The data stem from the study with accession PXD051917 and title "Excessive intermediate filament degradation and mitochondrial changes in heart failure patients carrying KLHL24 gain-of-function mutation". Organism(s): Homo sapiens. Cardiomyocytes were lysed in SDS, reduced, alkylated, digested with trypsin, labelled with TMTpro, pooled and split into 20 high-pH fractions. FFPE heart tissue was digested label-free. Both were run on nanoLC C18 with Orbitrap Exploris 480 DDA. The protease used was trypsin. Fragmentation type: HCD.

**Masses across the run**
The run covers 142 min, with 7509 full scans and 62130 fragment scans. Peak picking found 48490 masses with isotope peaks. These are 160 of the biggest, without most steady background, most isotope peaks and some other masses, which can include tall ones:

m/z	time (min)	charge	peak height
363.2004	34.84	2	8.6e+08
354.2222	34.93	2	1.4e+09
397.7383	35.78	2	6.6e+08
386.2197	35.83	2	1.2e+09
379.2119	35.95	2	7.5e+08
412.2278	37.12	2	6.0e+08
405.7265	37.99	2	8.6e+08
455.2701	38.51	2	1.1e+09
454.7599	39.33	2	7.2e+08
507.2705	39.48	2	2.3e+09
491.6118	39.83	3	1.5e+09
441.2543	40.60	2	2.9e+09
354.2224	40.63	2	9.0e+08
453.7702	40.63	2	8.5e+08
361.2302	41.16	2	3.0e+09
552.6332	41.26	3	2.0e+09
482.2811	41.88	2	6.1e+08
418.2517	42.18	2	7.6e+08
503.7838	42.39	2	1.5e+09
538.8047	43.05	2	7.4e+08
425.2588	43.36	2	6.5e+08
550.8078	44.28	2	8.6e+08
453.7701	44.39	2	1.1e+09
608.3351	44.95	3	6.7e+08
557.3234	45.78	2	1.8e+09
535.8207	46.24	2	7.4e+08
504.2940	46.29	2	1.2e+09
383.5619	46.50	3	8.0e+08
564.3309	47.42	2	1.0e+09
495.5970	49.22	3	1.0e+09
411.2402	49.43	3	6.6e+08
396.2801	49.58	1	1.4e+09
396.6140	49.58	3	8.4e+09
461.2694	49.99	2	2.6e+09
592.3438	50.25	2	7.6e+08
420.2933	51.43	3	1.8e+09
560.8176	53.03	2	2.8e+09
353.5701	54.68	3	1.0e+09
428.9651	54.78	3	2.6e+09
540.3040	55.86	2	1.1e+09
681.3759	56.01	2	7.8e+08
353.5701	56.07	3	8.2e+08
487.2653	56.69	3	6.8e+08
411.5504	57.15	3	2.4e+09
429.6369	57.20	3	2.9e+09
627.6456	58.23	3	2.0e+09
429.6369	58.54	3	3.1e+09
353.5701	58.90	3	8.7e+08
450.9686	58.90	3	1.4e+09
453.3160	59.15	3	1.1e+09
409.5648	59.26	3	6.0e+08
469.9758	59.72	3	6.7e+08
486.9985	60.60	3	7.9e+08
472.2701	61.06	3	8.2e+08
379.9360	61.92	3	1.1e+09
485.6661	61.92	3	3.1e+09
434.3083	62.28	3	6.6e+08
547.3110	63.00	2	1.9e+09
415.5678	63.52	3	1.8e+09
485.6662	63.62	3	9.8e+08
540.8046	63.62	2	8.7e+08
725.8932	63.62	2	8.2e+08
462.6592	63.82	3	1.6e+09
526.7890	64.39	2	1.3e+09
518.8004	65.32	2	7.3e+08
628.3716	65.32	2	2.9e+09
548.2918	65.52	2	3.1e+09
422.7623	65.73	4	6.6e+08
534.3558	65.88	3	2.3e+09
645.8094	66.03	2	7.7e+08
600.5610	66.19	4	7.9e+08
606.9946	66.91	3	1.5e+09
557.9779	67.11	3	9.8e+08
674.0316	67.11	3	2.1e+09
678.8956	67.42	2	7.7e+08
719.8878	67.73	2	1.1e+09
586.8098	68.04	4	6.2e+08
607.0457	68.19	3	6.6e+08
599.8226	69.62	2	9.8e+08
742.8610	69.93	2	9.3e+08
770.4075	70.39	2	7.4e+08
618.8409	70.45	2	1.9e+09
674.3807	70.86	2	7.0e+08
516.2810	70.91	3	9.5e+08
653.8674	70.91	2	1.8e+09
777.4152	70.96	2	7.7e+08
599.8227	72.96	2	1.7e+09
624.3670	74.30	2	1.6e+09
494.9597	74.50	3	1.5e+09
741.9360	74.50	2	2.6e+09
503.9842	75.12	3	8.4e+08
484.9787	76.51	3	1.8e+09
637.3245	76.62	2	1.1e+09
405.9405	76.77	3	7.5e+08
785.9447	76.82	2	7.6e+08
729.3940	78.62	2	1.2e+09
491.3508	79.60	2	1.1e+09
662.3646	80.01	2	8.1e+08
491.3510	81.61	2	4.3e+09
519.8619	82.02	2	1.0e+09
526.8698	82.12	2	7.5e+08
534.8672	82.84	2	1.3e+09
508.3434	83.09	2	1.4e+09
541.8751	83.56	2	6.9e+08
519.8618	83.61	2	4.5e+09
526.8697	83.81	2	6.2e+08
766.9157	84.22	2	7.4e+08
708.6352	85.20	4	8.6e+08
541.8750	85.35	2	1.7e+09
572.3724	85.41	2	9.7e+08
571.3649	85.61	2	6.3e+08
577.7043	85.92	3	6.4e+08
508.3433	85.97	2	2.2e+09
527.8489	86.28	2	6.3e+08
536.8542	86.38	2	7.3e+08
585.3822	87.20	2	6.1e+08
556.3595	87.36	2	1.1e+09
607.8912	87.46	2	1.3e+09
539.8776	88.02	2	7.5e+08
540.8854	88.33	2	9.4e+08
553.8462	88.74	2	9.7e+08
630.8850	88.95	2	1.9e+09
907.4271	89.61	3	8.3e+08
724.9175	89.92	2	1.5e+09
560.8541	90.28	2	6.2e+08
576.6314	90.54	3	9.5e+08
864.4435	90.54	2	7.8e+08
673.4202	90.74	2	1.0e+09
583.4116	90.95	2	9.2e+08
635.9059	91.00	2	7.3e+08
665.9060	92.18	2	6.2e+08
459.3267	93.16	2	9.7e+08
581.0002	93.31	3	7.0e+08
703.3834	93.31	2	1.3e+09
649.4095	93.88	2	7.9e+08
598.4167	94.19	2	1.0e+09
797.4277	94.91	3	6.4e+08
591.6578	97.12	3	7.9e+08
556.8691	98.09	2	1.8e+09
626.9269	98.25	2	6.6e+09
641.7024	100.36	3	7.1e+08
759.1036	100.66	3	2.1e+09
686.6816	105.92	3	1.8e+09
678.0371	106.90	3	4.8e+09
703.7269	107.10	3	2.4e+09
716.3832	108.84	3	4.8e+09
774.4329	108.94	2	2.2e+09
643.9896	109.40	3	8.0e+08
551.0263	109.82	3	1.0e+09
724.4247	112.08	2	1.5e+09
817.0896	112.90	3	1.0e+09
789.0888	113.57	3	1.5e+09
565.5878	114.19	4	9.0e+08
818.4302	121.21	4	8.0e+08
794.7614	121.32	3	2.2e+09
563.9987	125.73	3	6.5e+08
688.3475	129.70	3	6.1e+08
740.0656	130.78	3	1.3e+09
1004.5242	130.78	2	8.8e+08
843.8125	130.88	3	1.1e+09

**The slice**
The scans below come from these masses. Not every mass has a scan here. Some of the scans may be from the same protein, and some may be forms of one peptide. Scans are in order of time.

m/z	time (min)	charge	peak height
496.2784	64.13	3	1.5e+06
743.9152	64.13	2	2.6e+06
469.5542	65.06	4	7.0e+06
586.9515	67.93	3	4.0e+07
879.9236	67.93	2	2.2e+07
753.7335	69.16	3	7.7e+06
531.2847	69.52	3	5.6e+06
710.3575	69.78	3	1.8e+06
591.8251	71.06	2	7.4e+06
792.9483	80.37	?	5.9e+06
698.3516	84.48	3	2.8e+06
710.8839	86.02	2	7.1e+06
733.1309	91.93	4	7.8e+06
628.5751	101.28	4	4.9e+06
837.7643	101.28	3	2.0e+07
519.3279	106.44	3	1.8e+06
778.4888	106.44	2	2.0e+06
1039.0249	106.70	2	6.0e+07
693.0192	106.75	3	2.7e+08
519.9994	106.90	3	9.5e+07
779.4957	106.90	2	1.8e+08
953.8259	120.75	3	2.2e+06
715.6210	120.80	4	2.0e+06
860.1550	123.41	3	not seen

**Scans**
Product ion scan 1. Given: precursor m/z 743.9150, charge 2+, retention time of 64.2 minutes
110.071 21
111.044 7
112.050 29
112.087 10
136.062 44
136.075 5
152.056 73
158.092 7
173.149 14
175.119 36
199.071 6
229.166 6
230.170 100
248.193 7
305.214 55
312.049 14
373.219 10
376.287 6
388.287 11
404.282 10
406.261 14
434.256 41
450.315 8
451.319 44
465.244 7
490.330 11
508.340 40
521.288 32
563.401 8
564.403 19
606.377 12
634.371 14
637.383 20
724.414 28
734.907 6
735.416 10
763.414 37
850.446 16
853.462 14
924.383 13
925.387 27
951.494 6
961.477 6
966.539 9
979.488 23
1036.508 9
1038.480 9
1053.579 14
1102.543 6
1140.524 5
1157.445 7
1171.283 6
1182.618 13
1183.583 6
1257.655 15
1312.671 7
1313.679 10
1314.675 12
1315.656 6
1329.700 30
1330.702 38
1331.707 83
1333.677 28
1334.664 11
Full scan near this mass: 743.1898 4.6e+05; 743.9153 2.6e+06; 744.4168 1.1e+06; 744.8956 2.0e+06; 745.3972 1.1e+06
Top hit: (+304.21)-ESLESEGK(+304.21), probability 99%
Matched peaks:
- 305.214: cleaved tag
- 406.261: a_1+
- 434.256: b_1+
- 451.319: y_1+
- 490.330: y_2-H2O+
- 508.340: y_2+
- 521.288: b_2+
- 606.377: a_3+
- 634.371: b_3+
- 637.383: y_3+
- 724.414: y_4+
- 734.907: precursor-H2O++
- 735.416: a_4+
- 763.414: b_4+
- 850.446: b_5+
- 853.462: y_5+
- 951.494: a_6+
- 961.477: b_6-H2O+
- 966.539: y_6+
- 979.488: b_6+
- 1036.508: b_7+
- 1053.579: y_7+

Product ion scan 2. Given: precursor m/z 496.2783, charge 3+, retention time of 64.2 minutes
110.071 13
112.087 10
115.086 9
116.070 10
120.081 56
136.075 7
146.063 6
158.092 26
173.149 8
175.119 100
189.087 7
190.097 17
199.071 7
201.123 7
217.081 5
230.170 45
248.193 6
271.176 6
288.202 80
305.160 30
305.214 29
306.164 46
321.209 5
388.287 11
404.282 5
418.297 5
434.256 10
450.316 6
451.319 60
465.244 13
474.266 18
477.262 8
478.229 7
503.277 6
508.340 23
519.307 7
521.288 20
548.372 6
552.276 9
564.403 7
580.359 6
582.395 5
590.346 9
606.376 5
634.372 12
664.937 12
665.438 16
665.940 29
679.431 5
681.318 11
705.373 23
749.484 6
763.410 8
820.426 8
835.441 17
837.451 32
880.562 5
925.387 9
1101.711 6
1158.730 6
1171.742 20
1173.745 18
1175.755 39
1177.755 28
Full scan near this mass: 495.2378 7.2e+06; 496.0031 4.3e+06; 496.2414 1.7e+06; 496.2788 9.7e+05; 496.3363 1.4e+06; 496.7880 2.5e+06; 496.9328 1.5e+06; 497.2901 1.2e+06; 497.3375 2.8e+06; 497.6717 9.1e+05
Same neutral mass as scan 1, at another charge and at about the same time. Recurring here: scan 1's b_1+, b_2+, b_3+, b_4+, y_1+ and y_2+.
Top hit: (+304.21)-ESLESEGK(+304.21), probability 90%
Matched peaks:
- 305.214: cleaved tag
- 434.256: b_1+
- 451.319: y_1+
- 503.277: b_2-H2O+
- 508.340: y_2+
- 521.288: b_2+
- 606.376: a_3+
- 634.372: b_3+
- 763.410: b_4+
- 835.441: y_5-H2O+

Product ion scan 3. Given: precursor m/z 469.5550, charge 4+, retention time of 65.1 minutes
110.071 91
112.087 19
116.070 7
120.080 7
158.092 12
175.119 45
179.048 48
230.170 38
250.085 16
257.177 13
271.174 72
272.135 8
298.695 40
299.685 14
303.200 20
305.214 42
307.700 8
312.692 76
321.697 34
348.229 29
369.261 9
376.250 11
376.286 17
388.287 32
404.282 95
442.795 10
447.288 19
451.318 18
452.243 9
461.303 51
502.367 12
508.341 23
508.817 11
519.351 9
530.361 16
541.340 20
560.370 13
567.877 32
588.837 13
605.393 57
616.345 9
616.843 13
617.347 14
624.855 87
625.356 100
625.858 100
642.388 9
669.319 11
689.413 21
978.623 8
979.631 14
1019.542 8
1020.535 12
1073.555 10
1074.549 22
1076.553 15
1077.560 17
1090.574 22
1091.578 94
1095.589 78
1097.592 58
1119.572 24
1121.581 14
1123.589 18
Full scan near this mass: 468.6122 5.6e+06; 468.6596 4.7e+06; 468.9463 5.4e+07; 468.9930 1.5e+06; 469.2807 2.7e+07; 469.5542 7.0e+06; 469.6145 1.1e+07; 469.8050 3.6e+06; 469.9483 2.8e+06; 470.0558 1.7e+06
Top hit: (+304.21)-VHTVPK(+304.21)PGK(+304.21), probability 99%
Matched peaks:
- 110.071: immonium H
- 271.174: b_2++
- 303.200: y_3++
- 305.214: cleaved tag
- 312.692: b_3-H2O++
- 321.697: b_3++
- 376.286: a_1+
- 404.282: b_1+
- 451.318: y_1+
- 508.341: y_2+
- 519.351: y_4++
- 541.340: b_2+
- 567.877: y_5++
- 605.393: y_3+
- 642.388: b_3+

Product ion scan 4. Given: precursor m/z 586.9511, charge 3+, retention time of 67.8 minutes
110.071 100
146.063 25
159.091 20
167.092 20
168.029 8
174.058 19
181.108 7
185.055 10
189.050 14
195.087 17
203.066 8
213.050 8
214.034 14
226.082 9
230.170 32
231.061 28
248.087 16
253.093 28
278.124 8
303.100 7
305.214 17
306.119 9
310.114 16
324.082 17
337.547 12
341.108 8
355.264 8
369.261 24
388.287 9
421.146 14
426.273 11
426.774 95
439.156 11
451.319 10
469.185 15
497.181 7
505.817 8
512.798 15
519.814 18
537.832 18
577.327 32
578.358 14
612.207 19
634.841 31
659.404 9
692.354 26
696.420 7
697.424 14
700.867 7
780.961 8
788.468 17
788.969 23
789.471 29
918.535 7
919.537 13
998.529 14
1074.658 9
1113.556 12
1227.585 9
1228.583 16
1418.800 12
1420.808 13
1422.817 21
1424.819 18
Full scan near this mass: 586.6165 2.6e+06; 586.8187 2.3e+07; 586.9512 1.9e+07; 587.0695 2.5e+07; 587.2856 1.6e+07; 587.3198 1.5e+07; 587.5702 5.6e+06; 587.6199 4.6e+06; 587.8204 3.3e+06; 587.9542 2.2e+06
Top hit: (+304.21)-K(+304.21)DWDDDQND, probability 99%
Matched peaks:
- 159.091: immonium W
- 231.061: y_2-NH3+
- 248.087: y_2+
- 305.214: cleaved tag
- 369.261: b_1++
- 426.774: b_2++
- 519.814: b_3++
- 577.327: b_4++
- 634.841: b_5++
- 692.354: b_6++

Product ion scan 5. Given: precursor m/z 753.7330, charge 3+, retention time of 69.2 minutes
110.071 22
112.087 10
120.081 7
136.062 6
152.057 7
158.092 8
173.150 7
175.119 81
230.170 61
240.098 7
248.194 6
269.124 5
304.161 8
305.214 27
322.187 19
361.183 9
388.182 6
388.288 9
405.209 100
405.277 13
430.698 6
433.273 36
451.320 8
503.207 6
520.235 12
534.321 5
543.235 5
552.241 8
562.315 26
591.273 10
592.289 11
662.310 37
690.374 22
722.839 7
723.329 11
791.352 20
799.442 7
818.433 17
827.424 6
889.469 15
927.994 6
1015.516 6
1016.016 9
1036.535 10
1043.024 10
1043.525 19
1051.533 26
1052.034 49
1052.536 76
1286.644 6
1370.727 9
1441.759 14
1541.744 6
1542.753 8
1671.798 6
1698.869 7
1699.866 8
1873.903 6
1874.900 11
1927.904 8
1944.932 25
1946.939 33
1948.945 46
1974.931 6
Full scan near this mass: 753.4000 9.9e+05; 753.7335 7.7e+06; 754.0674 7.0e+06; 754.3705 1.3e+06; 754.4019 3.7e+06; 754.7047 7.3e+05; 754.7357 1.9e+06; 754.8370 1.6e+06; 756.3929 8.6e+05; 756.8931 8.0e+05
Top hit: (+304.21)-QEQQAFK(+304.21)EAADTER, probability 99%
Matched peaks:
- 112.087: immonium R-NH3
- 120.081: immonium F
- 158.092: y_1-NH3+
- 175.119: y_1+
- 304.161: y_2+
- 305.214: cleaved tag
- 388.182: y_3-NH3+
- 405.209: y_3+
- 405.277: a_1+
- 433.273: b_1+
- 503.207: y_4-NH3+
- 520.235: y_4+
- 534.321: a_2+
- 562.315: b_2+
- 591.273: y_5+
- 662.310: y_6+
- 690.374: b_3+
- 791.352: y_7+
- 799.442: b_8++
- 818.433: b_4+
- 889.469: b_5+
- 927.994: b_11++
- 1036.535: b_6+
- 1370.727: y_9+
- 1441.759: y_10+

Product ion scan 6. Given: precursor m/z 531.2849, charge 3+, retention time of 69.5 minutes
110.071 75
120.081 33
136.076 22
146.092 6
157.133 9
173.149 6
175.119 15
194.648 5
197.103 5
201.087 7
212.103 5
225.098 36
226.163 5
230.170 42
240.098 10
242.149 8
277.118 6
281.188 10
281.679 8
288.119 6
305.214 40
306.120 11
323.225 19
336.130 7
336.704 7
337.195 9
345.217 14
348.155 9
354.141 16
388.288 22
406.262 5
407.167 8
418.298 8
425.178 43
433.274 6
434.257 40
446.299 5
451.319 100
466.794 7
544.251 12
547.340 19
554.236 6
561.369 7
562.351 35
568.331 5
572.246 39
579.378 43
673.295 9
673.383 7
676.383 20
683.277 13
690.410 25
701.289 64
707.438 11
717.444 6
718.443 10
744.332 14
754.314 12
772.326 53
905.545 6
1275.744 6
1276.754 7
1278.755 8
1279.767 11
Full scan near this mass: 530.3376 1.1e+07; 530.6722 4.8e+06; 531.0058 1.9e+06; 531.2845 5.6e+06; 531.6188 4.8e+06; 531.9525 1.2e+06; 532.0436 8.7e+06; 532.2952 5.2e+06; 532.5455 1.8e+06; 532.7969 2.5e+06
Top hit: HSEAFEALQQK(+304.21), probability 99%
Matched peaks:
- 110.071: immonium H
- 120.081: immonium F
- 197.103: a_2+
- 201.087: int EA
- 225.098: b_2+
- 226.163: y_1++
- 242.149: int LQ
- 277.118: int FE
- 281.679: y_2-NH3++
- 288.119: int SEA
- 305.214: cleaved tag
- 336.130: b_3-H2O+
- 348.155: int EAF
- 354.141: b_3+
- 407.167: b_4-H2O+
- 425.178: b_4+
- 451.319: y_1+
- 544.251: a_5+
- 554.236: b_5-H2O+
- 561.369: y_2-H2O+
- 562.351: y_2-NH3+
- 572.246: b_5+
- 579.378: y_2+
- 673.295: a_6+
- 683.277: b_6-H2O+
- 690.410: y_3-NH3+
- 701.289: b_6+
- 707.438: y_3+
- 744.332: a_7+
- 754.314: b_7-H2O+
- 772.326: b_7+

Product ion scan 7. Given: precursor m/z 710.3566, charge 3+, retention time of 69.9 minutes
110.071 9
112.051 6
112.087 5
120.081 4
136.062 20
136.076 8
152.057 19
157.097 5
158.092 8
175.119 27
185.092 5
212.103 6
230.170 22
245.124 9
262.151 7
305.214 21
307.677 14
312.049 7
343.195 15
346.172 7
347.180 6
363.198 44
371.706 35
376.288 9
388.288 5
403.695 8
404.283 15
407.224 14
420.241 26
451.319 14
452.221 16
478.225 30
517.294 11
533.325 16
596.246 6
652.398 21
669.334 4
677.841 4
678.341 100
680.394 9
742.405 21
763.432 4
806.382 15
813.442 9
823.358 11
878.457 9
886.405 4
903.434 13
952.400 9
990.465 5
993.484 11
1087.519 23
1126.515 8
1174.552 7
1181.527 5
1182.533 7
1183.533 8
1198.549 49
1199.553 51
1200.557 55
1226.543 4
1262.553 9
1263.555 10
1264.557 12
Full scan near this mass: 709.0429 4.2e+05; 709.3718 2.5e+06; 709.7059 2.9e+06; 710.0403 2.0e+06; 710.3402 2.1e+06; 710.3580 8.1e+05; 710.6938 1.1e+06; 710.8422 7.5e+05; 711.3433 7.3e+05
Top hit: (+304.21)-DPPAGAAASPSPPLSSC(+57.02)SR, probability 99%
Matched peaks:
- 112.087: immonium R-NH3
- 158.092: y_1-NH3+
- 175.119: y_1+
- 245.124: y_2-NH3+
- 262.151: y_2+
- 305.214: cleaved tag
- 403.695: y_7++
- 420.241: b_1+
- 452.221: y_8++
- 517.294: b_2+
- 596.246: y_5+
- 742.405: b_5+
- 806.382: y_7+
- 813.442: b_6+
- 886.405: y_8-NH3+
- 903.434: y_8+
- 990.465: y_9+
- 1087.519: y_10+
- 1174.552: y_11+

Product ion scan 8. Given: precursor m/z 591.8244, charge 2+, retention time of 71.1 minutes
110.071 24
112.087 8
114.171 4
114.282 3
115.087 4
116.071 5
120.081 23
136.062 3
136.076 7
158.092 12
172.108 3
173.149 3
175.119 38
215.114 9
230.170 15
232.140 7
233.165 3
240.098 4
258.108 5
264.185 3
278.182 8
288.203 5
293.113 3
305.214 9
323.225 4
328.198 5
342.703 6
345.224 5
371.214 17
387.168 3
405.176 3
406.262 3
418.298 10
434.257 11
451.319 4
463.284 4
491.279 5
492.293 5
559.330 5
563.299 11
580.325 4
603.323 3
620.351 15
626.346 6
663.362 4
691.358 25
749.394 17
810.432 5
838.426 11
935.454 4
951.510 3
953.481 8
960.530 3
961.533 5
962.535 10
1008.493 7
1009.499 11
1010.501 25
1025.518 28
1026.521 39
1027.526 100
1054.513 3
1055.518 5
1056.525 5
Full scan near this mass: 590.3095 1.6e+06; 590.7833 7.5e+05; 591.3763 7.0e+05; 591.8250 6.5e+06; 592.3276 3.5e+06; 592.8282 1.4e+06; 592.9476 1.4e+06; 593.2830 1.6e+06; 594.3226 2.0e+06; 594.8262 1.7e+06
Top hit: (+304.21)-EEQFLGR, probability 99%
Matched peaks:
- 112.087: immonium R-NH3
- 120.081: immonium F
- 158.092: y_1-NH3+
- 175.119: y_1+
- 215.114: y_2-NH3+
- 232.140: y_2+
- 305.214: cleaved tag
- 328.198: y_3-NH3+
- 345.224: y_3+
- 387.168: int EQF-H2O
- 405.176: int EQF
- 406.262: a_1+
- 434.257: b_1+
- 492.293: y_4+
- 563.299: b_2+
- 603.323: y_5-NH3+
- 620.351: y_5+
- 663.362: a_3+
- 691.358: b_3+
- 749.394: y_6+
- 810.432: a_4+
- 838.426: b_4+
- 951.510: b_5+

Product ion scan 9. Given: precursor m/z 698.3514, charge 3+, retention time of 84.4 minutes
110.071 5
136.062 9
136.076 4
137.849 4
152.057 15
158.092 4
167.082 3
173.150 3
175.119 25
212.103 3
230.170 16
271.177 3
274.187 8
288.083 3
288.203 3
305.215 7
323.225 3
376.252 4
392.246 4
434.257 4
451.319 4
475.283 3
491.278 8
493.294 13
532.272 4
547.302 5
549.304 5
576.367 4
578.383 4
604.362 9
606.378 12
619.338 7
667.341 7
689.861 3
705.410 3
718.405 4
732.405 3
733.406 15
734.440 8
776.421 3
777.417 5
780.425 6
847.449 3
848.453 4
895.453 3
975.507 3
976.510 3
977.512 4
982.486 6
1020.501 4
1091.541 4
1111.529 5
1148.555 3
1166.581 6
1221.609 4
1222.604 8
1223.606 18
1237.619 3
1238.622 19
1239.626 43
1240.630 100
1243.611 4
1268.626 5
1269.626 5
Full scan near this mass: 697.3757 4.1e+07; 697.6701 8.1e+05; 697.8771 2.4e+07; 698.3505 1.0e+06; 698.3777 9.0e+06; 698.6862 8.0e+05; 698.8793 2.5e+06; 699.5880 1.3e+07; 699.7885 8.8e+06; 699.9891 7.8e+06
Top hit: (+304.21)-STLQTM(+15.99)ESDIYTEVR, probability 99%
Matched peaks:
- 136.076: immonium Y
- 158.092: y_1-NH3+
- 175.119: y_1+
- 274.187: y_2+
- 305.215: cleaved tag
- 392.246: b_1+
- 475.283: b_2-H2O+
- 493.294: b_2+
- 578.383: a_3+
- 606.378: b_3+
- 667.341: y_5+
- 734.440: b_4+
- 780.425: y_6+
- 895.453: y_7+
- 982.486: y_8+
- 1111.529: y_9+

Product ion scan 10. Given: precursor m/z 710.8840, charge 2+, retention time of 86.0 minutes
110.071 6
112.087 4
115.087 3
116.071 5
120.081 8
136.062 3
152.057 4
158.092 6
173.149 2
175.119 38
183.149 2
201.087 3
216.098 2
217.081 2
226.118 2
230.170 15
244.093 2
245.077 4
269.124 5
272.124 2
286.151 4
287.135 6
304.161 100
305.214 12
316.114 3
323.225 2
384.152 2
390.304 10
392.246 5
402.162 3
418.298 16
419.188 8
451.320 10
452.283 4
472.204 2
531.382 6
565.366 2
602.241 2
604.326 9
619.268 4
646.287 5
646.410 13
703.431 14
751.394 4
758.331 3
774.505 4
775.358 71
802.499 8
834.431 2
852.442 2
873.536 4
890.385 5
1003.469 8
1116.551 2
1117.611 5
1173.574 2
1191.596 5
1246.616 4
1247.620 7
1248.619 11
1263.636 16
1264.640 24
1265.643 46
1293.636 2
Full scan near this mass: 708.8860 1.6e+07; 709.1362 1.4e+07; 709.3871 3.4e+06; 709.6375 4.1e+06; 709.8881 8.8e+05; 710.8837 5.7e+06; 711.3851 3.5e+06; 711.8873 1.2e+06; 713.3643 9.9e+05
Top hit: (+304.21)-LLDGVAEDER, probability 99%
Matched peaks:
- 112.087: immonium R-NH3
- 158.092: y_1-NH3+
- 175.119: y_1+
- 201.087: int AE
- 217.081: int ED-CO
- 245.077: int ED
- 272.124: int DGV
- 286.151: y_2-H2O+
- 287.135: y_2-NH3+
- 304.161: y_2+
- 305.214: cleaved tag
- 316.114: int AED
- 390.304: a_1+
- 402.162: y_3-NH3+
- 418.298: b_1+
- 419.188: y_3+
- 531.382: b_2+
- 602.241: y_5-NH3+
- 619.268: y_5+
- 646.410: b_3+
- 703.431: b_4+
- 758.331: y_7-NH3+
- 774.505: a_5+
- 775.358: y_7+
- 802.499: b_5+
- 873.536: b_6+
- 890.385: y_8+
- 1003.469: y_9+
- 1117.611: b_8+

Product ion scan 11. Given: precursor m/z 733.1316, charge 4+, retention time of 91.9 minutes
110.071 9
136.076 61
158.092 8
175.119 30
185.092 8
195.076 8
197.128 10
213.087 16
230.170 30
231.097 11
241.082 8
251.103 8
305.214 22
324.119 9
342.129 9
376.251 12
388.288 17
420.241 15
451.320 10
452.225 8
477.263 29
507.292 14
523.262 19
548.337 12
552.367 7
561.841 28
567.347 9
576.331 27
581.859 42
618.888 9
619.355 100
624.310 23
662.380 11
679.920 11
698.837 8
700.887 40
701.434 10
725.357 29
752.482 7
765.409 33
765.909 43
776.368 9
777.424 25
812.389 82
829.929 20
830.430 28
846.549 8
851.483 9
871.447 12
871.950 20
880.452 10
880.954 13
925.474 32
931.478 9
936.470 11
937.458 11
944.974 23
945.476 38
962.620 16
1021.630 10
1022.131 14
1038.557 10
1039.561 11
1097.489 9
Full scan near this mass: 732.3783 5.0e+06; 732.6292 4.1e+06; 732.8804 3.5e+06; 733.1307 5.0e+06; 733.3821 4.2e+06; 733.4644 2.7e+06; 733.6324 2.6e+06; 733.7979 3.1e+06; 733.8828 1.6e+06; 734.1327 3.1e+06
Top hit: (+304.21)-YVYK(+304.21)PVMNQTC(+57.02)C(+57.02)PQYTIR, probability 90%
Matched peaks:
- 136.076: immonium Y
- 158.092: y_1-NH3+
- 175.119: y_1+
- 305.214: cleaved tag
- 567.347: b_2+
- 581.859: b_4++
- 679.920: b_6++
- 777.424: y_6+
- 937.458: y_7+
- 1097.489: y_8+
Probable second peptide in the scan: (+304.21)-DGVNK(+304.21)DYEETELISTTANYR, charge 4, m/z 732.38; its peaks: y_3+ 452.225, b_2+ 477.263, y_4+ 523.262, b_3+ 576.331, y_5+ 624.310, y_6+ 725.357, y_7+ 812.389, y_8+ 925.474, y_9+ 1038.557

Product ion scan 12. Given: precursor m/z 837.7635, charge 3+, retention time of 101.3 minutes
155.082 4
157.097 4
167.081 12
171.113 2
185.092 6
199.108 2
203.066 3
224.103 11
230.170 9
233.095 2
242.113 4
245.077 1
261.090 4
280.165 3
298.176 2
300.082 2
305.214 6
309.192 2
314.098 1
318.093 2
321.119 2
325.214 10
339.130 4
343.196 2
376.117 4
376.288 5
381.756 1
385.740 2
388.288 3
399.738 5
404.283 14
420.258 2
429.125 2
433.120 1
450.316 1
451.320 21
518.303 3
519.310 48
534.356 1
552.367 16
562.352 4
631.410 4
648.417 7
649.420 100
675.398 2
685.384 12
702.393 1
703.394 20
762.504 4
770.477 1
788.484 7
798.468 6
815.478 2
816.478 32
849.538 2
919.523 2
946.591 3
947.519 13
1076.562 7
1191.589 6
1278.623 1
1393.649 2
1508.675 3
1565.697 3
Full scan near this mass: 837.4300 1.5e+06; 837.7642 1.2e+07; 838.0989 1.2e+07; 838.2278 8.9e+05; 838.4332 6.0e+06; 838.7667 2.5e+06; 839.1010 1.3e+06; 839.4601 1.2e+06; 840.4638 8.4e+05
Top hit: (+304.21)-VDPSLMEDSDDGPSLPTK(+304.21), probability 99%
Matched peaks:
- 155.082: int GP
- 157.097: int PS-CO
- 167.081: int PS-H2O
- 171.113: int PT-CO
- 185.092: int PS
- 199.108: int PT
- 203.066: int DS
- 224.103: int GPS-H2O
- 233.095: int ME-CO
- 242.113: int GPS
- 245.077: int ED
- 261.090: int ME
- 280.165: int PSL-H2O
- 298.176: int PSL
- 300.082: int DSD-H2O
- 305.214: cleaved tag
- 318.093: int DSD
- 325.214: y_3++
- 376.117: int MED
- 376.288: a_1+
- 381.756: y_4++
- 404.283: b_1+
- 433.120: int DSDD
- 451.320: y_1+
- 519.310: b_2+
- 534.356: y_2-H2O+
- 552.367: y_2+
- 631.410: y_3-H2O+
- 649.420: y_3+
- 675.398: a_4+
- 685.384: b_4-H2O+
- 703.394: b_4+
- 762.504: y_4+
- 788.484: a_5+
- 798.468: b_5-H2O+
- 816.478: b_5+
- 849.538: y_5+
- 919.523: a_6+
- 946.591: y_6+
- 947.519: b_6+
- 1076.562: b_7+
- 1191.589: b_8+
- 1278.623: b_9+
- 1393.649: b_10+
- 1508.675: b_11+
- 1565.697: b_12+

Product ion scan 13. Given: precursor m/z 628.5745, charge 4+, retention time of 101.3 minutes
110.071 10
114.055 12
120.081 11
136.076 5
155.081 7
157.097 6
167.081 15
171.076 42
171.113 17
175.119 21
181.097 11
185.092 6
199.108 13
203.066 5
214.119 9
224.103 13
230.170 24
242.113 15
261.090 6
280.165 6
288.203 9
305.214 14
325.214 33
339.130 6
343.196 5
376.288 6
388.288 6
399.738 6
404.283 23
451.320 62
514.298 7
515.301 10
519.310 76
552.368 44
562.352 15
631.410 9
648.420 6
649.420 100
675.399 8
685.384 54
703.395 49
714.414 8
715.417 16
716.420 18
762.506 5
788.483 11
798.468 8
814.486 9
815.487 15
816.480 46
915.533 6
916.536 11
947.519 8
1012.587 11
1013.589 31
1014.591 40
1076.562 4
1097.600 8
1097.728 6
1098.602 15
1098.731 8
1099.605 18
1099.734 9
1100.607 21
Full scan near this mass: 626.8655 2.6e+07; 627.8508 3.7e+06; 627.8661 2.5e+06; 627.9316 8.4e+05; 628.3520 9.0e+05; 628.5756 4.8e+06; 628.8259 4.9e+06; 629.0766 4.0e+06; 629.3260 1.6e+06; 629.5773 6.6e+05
Same neutral mass as scan 12, in a different charge state and at about the same time. The peaks in common include scan 12's b_5+, b_6+, b_7+, y_1+, y_2+, y_3+, y_3++ and y_4+.
Top hit: (+304.21)-VDPSLMEDSDDGPSLPTK(+304.21), probability 99%
Matched peaks:
- 155.081: int GP
- 157.097: int PS-CO
- 167.081: int PS-H2O
- 171.113: int PT-CO
- 181.097: int PT-H2O
- 185.092: int PS
- 199.108: int PT
- 203.066: int DS
- 224.103: int GPS-H2O
- 242.113: int GPS
- 261.090: int ME
- 305.214: cleaved tag
- 325.214: y_3++
- 376.288: a_1+
- 404.283: b_1+
- 451.320: y_1+
- 519.310: b_2+
- 552.368: y_2+
- 631.410: y_3-H2O+
- 649.420: y_3+
- 675.399: a_4+
- 685.384: b_4-H2O+
- 703.395: b_4+
- 762.506: y_4+
- 788.483: a_5+
- 798.468: b_5-H2O+
- 816.480: b_5+
- 947.519: b_6+
- 1076.562: b_7+

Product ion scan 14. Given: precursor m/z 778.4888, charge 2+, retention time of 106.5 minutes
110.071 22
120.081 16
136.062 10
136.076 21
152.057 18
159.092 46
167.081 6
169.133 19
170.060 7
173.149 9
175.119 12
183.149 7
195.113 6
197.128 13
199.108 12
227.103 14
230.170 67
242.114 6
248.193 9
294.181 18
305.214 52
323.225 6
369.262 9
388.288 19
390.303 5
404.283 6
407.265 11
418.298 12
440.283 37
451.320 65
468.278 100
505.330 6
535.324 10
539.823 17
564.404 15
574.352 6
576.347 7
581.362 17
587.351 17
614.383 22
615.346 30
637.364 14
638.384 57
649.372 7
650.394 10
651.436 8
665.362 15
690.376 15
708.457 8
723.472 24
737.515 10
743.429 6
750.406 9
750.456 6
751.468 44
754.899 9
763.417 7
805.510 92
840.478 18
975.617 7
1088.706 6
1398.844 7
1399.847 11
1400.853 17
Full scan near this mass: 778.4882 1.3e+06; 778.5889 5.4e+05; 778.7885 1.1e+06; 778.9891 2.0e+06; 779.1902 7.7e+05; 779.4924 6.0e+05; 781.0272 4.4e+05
Top hit: (+304.21)-YLGLPGSLK(+304.21), probability 99%
Matched peaks:
- 136.076: immonium Y
- 242.114: int PGS
- 305.214: cleaved tag
- 440.283: a_1+
- 451.320: y_1+
- 468.278: b_1+
- 564.404: y_2+
- 581.362: b_2+
- 638.384: b_3+
- 651.436: y_3+
- 708.457: y_4+
- 723.472: a_4+
- 751.468: b_4+
- 805.510: y_5+
- 975.617: y_7+
- 1088.706: y_8+

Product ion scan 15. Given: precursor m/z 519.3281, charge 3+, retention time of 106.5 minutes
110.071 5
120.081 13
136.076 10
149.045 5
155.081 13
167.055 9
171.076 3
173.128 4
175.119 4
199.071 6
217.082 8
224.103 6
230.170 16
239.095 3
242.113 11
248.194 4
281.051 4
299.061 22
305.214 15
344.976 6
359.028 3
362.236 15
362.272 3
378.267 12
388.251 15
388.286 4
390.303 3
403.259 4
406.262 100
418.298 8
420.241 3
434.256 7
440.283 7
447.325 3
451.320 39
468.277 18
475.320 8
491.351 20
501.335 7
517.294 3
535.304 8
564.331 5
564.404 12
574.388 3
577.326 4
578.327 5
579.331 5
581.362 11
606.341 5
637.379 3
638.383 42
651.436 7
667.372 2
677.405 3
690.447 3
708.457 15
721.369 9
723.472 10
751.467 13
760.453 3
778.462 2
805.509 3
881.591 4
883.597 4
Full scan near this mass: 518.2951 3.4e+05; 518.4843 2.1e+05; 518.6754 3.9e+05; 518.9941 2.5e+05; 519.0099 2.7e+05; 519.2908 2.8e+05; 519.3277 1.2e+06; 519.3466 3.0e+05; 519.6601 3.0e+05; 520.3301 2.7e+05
Same neutral mass as scan 14, at another charge and at about the same time. Shared peaks include scan 14's b_2+, b_3+, b_4+, y_1+, y_2+, y_3+, y_4+ and y_5+.
Top hit: (+304.21)-YLGLPGSLK(+304.21), probability 99%
Matched peaks:
- 136.076: immonium Y
- 224.103: int PGS-H2O
- 242.113: int PGS
- 305.214: cleaved tag
- 403.259: y_5++
- 440.283: a_1+
- 451.320: y_1+
- 468.277: b_1+
- 564.404: y_2+
- 581.362: b_2+
- 638.383: b_3+
- 651.436: y_3+
- 690.447: y_4-H2O+
- 708.457: y_4+
- 723.472: a_4+
- 751.467: b_4+
- 805.509: y_5+

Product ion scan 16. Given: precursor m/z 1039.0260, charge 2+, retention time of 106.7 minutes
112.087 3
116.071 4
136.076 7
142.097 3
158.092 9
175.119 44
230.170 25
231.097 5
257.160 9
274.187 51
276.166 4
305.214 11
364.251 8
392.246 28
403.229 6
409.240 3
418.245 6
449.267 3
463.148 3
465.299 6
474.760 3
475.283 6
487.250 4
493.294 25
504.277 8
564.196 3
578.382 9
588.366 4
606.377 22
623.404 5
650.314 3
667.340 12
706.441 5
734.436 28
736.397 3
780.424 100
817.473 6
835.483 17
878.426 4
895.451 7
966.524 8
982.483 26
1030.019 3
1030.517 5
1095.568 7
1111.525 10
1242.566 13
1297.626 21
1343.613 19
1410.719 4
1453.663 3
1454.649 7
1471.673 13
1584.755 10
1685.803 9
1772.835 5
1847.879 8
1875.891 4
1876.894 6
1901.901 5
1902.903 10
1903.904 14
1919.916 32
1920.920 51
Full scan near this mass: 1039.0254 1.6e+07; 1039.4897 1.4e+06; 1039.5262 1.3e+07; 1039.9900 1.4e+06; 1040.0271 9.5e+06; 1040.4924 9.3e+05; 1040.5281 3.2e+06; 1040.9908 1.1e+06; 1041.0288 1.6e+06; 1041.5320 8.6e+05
Against scan 9, the neutral mass is about 15.99 Da lighter. Recurring here: scan 9's b_4+, y_1+, y_2+, y_5+, y_6+, y_7+, y_8+ and y_9+.
Top hit: (+304.21)-STLQTMESDIYTEVR, probability 99%
Matched peaks:
- 112.087: immonium R-NH3
- 136.076: immonium Y
- 158.092: y_1-NH3+
- 175.119: y_1+
- 231.097: int TE
- 257.160: y_2-NH3+
- 274.187: y_2+
- 305.214: cleaved tag
- 364.251: a_1+
- 392.246: b_1+
- 403.229: y_3+
- 463.148: int MESD
- 465.299: a_2+
- 475.283: b_2-H2O+
- 487.250: y_4-NH3+
- 493.294: b_2+
- 504.277: y_4+
- 578.382: a_3+
- 588.366: b_3-H2O+
- 606.377: b_3+
- 650.314: y_5-NH3+
- 667.340: y_5+
- 706.441: a_4+
- 734.436: b_4+
- 780.424: y_6+
- 817.473: b_5-H2O+
- 835.483: b_5+
- 878.426: y_7-NH3+
- 895.451: y_7+
- 966.524: b_6+
- 982.483: y_8+
- 1030.019: precursor-H2O++
- 1030.517: precursor-NH3++
- 1095.568: b_7+
- 1111.525: y_9+
- 1242.566: y_10+
- 1297.626: b_9+
- 1343.613: y_11+
- 1410.719: b_10+
- 1453.663: y_12-H2O+
- 1454.649: y_12-NH3+
- 1471.673: y_12+
- 1584.755: y_13+
- 1685.803: y_14+

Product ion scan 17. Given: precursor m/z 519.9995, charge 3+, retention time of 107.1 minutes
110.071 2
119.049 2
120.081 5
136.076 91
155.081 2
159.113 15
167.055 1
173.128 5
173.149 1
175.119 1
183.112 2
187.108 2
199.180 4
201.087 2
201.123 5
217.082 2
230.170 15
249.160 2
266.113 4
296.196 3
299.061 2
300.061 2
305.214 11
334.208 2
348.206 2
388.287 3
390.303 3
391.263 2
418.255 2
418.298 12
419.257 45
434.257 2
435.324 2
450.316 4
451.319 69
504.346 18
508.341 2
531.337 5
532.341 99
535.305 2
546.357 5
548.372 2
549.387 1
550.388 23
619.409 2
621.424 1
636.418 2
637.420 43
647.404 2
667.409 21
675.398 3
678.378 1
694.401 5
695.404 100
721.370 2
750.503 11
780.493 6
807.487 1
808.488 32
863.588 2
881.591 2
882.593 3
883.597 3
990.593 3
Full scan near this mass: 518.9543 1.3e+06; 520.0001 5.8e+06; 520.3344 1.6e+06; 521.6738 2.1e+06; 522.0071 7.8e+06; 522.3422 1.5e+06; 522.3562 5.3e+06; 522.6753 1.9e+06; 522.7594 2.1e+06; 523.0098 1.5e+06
Top hit: (+304.21)-NLYIISVK(+304.21), probability 99%
Matched peaks:
- 136.076: immonium Y
- 159.113: int SV-CO
- 173.128: int IS-CO
- 183.112: int IS-H2O
- 187.108: int SV
- 201.123: int IS
- 305.214: cleaved tag
- 391.263: a_1+
- 419.257: b_1+
- 451.319: y_1+
- 504.346: a_2+
- 532.341: b_2+
- 550.388: y_2+
- 619.409: y_3-H2O+
- 637.420: y_3+
- 667.409: a_3+
- 678.378: b_3-NH3+
- 695.404: b_3+
- 750.503: y_4+
- 780.493: a_4+
- 808.488: b_4+
- 863.588: y_5+
- 990.593: b_6-H2O+

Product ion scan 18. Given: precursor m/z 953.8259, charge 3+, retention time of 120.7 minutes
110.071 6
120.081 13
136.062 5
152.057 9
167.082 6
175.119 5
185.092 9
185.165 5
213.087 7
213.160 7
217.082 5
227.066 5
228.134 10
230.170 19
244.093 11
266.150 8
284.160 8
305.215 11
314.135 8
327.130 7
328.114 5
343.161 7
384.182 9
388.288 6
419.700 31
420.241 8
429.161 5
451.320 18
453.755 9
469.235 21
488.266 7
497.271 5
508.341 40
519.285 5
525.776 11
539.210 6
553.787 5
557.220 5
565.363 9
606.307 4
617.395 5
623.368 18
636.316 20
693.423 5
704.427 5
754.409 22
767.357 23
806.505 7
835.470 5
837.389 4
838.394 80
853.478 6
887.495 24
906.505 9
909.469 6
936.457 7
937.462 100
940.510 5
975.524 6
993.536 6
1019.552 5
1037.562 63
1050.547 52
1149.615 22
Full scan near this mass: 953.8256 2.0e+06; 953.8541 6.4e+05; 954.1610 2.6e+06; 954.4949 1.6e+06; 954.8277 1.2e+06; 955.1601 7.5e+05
Top hit: (+304.21)-DSEMAVIVQDTETVPSVMDGK(+304.21), probability 99%
Matched peaks:
- 167.082: int PS-H2O
- 185.092: int PS
- 185.165: int VI-CO
- 213.160: int VI
- 217.082: int SE
- 228.134: int VQ
- 244.093: int QD
- 266.150: int VPS-H2O
- 284.160: int VPS
- 305.215: cleaved tag
- 343.161: int VQD
- 420.241: b_1+
- 451.320: y_1+
- 508.341: y_2+
- 519.285: y_7++
- 623.368: y_3+
- 636.316: b_3+
- 754.409: y_4+
- 767.357: b_4+
- 835.470: y_5-H2O+
- 838.394: b_5+
- 853.478: y_5+
- 909.469: a_6+
- 937.462: b_6+
- 940.510: y_6+
- 1019.552: y_7-H2O+
- 1037.562: y_7+
- 1050.547: b_7+
- 1149.615: b_8+

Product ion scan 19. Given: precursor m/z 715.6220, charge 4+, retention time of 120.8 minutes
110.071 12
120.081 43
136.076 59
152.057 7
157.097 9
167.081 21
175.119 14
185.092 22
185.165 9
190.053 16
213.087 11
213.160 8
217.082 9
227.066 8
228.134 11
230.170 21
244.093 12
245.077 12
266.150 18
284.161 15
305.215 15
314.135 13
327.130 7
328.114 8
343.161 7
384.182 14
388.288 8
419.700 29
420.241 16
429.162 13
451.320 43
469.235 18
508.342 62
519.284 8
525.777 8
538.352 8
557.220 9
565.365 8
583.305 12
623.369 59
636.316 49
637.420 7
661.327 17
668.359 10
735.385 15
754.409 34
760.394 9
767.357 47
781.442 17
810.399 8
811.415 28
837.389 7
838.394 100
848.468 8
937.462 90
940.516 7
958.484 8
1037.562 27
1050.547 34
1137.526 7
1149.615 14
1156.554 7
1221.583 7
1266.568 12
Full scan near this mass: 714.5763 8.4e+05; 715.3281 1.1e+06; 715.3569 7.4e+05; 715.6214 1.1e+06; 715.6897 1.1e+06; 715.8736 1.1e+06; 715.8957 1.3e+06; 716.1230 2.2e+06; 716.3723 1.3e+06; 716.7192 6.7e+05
Same neutral mass as scan 18, at another charge and at about the same time. The peaks in common include scan 18's b_8+, y_1+, y_2+, y_3+, y_4+, y_6+, y_7+ and y_7++.
Top hit: (+304.21)-DSEMAVIVQDTETVPSVMDGK(+304.21), probability 99%
Matched peaks:
- 157.097: int PS-CO
- 167.081: int PS-H2O
- 185.092: int PS
- 185.165: int VI-CO
- 213.160: int VI
- 217.082: int SE
- 228.134: int VQ
- 244.093: int QD
- 266.150: int VPS-H2O
- 284.161: int VPS
- 305.215: cleaved tag
- 343.161: int VQD
- 420.241: b_1+
- 451.320: y_1+
- 508.342: y_2+
- 519.284: y_7++
- 623.369: y_3+
- 636.316: b_3+
- 754.409: y_4+
- 767.357: b_4+
- 810.399: a_5+
- 838.394: b_5+
- 937.462: b_6+
- 940.516: y_6+
- 1037.562: y_7+
- 1050.547: b_7+
- 1149.615: b_8+

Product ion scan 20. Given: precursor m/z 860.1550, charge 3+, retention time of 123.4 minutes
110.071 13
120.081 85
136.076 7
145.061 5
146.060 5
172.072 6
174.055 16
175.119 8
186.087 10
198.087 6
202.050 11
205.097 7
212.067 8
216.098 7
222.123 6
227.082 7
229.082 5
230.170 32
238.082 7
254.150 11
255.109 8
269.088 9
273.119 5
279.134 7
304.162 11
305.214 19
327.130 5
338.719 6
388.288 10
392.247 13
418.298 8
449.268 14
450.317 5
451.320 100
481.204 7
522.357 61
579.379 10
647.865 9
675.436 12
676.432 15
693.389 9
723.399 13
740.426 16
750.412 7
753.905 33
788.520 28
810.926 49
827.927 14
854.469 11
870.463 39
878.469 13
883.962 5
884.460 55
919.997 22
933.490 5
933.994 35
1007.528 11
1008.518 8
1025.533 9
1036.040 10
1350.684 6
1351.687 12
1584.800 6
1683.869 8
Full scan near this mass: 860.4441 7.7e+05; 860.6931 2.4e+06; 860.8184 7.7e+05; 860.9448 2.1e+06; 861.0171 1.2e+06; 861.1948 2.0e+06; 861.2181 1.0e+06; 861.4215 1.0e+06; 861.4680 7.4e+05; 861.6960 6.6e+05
Top hit: (+304.21)-ISLGLPVGAVINC(+57.02)ADNTGAK(+304.21), probability 70%
Matched peaks:
- 254.150: int PVG
- 255.109: int NTG-H2O
- 273.119: int NTG
- 305.214: cleaved tag
- 418.298: b_1+
- 451.320: y_1+
- 522.357: y_2+
- 579.379: y_3+
- 675.436: b_4+
- 788.520: b_5+

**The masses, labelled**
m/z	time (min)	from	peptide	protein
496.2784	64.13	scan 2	(+304.21)-ESLESEGK(+304.21)	ATE1
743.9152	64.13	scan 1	(+304.21)-ESLESEGK(+304.21)	ATE1
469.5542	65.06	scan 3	(+304.21)-VHTVPK(+304.21)PGK(+304.21)	ATE1
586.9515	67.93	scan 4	(+304.21)-K(+304.21)DWDDDQND	CCT8
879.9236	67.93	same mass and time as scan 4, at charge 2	(+304.21)-K(+304.21)DWDDDQND	CCT8
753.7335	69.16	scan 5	(+304.21)-QEQQAFK(+304.21)EAADTER	CKAP4
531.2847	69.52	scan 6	HSEAFEALQQK(+304.21)	CKAP4
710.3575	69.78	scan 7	(+304.21)-DPPAGAAASPSPPLSSC(+57.02)SR	PKD2
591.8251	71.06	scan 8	(+304.21)-EEQFLGR	PLD1
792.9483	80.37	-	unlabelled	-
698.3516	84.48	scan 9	(+304.21)-STLQTM(+15.99)ESDIYTEVR	CKAP4
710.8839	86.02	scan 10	(+304.21)-LLDGVAEDER	PKD2
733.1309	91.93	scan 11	(+304.21)-YVYK(+304.21)PVMNQTC(+57.02)C(+57.02)PQYTIR	ATE1
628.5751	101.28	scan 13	(+304.21)-VDPSLMEDSDDGPSLPTK(+304.21)	RER1
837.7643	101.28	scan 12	(+304.21)-VDPSLMEDSDDGPSLPTK(+304.21)	RER1
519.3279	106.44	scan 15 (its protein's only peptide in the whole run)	(+304.21)-YLGLPGSLK(+304.21)	MOGS (rests on one peptide)
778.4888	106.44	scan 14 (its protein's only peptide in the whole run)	(+304.21)-YLGLPGSLK(+304.21)	MOGS (rests on one peptide)
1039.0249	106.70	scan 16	(+304.21)-STLQTMESDIYTEVR	CKAP4
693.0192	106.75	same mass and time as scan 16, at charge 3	(+304.21)-STLQTMESDIYTEVR	CKAP4
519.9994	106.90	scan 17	(+304.21)-NLYIISVK(+304.21)	RPL23
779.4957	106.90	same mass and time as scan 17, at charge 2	(+304.21)-NLYIISVK(+304.21)	RPL23
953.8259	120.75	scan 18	(+304.21)-DSEMAVIVQDTETVPSVMDGK(+304.21)	PLD1
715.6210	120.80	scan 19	(+304.21)-DSEMAVIVQDTETVPSVMDGK(+304.21)	PLD1
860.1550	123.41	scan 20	(+304.21)-ISLGLPVGAVINC(+57.02)ADNTGAK(+304.21) (uncertain)	RPL23, if the peptide is right

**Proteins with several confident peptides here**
- Scans 1, 2, 3 and 11: 3 peptides of Arginyl-tRNA--protein transferase 1 (ATE1, O95260). These scans cover residues 61-78, 149-156 and 188-196 of its 518 residues.
- Scans 5, 6, 9 and 16: 3 peptides of Cytoskeleton-associated protein 4 (CKAP4, Q07065). These scans cover residues 312-326, 333-346 and 395-405 of its 602 residues.
- Scans 7 and 10: 2 peptides of Polycystin-2 (PKD2, Q13563). These scans cover residues 66-84 and 884-893 of its 968 residues.
- Scans 8, 18 and 19: 2 peptides of Phospholipase D1 (PLD1, Q13393). These scans cover residues 173-179 and 924-944 of its 1074 residues.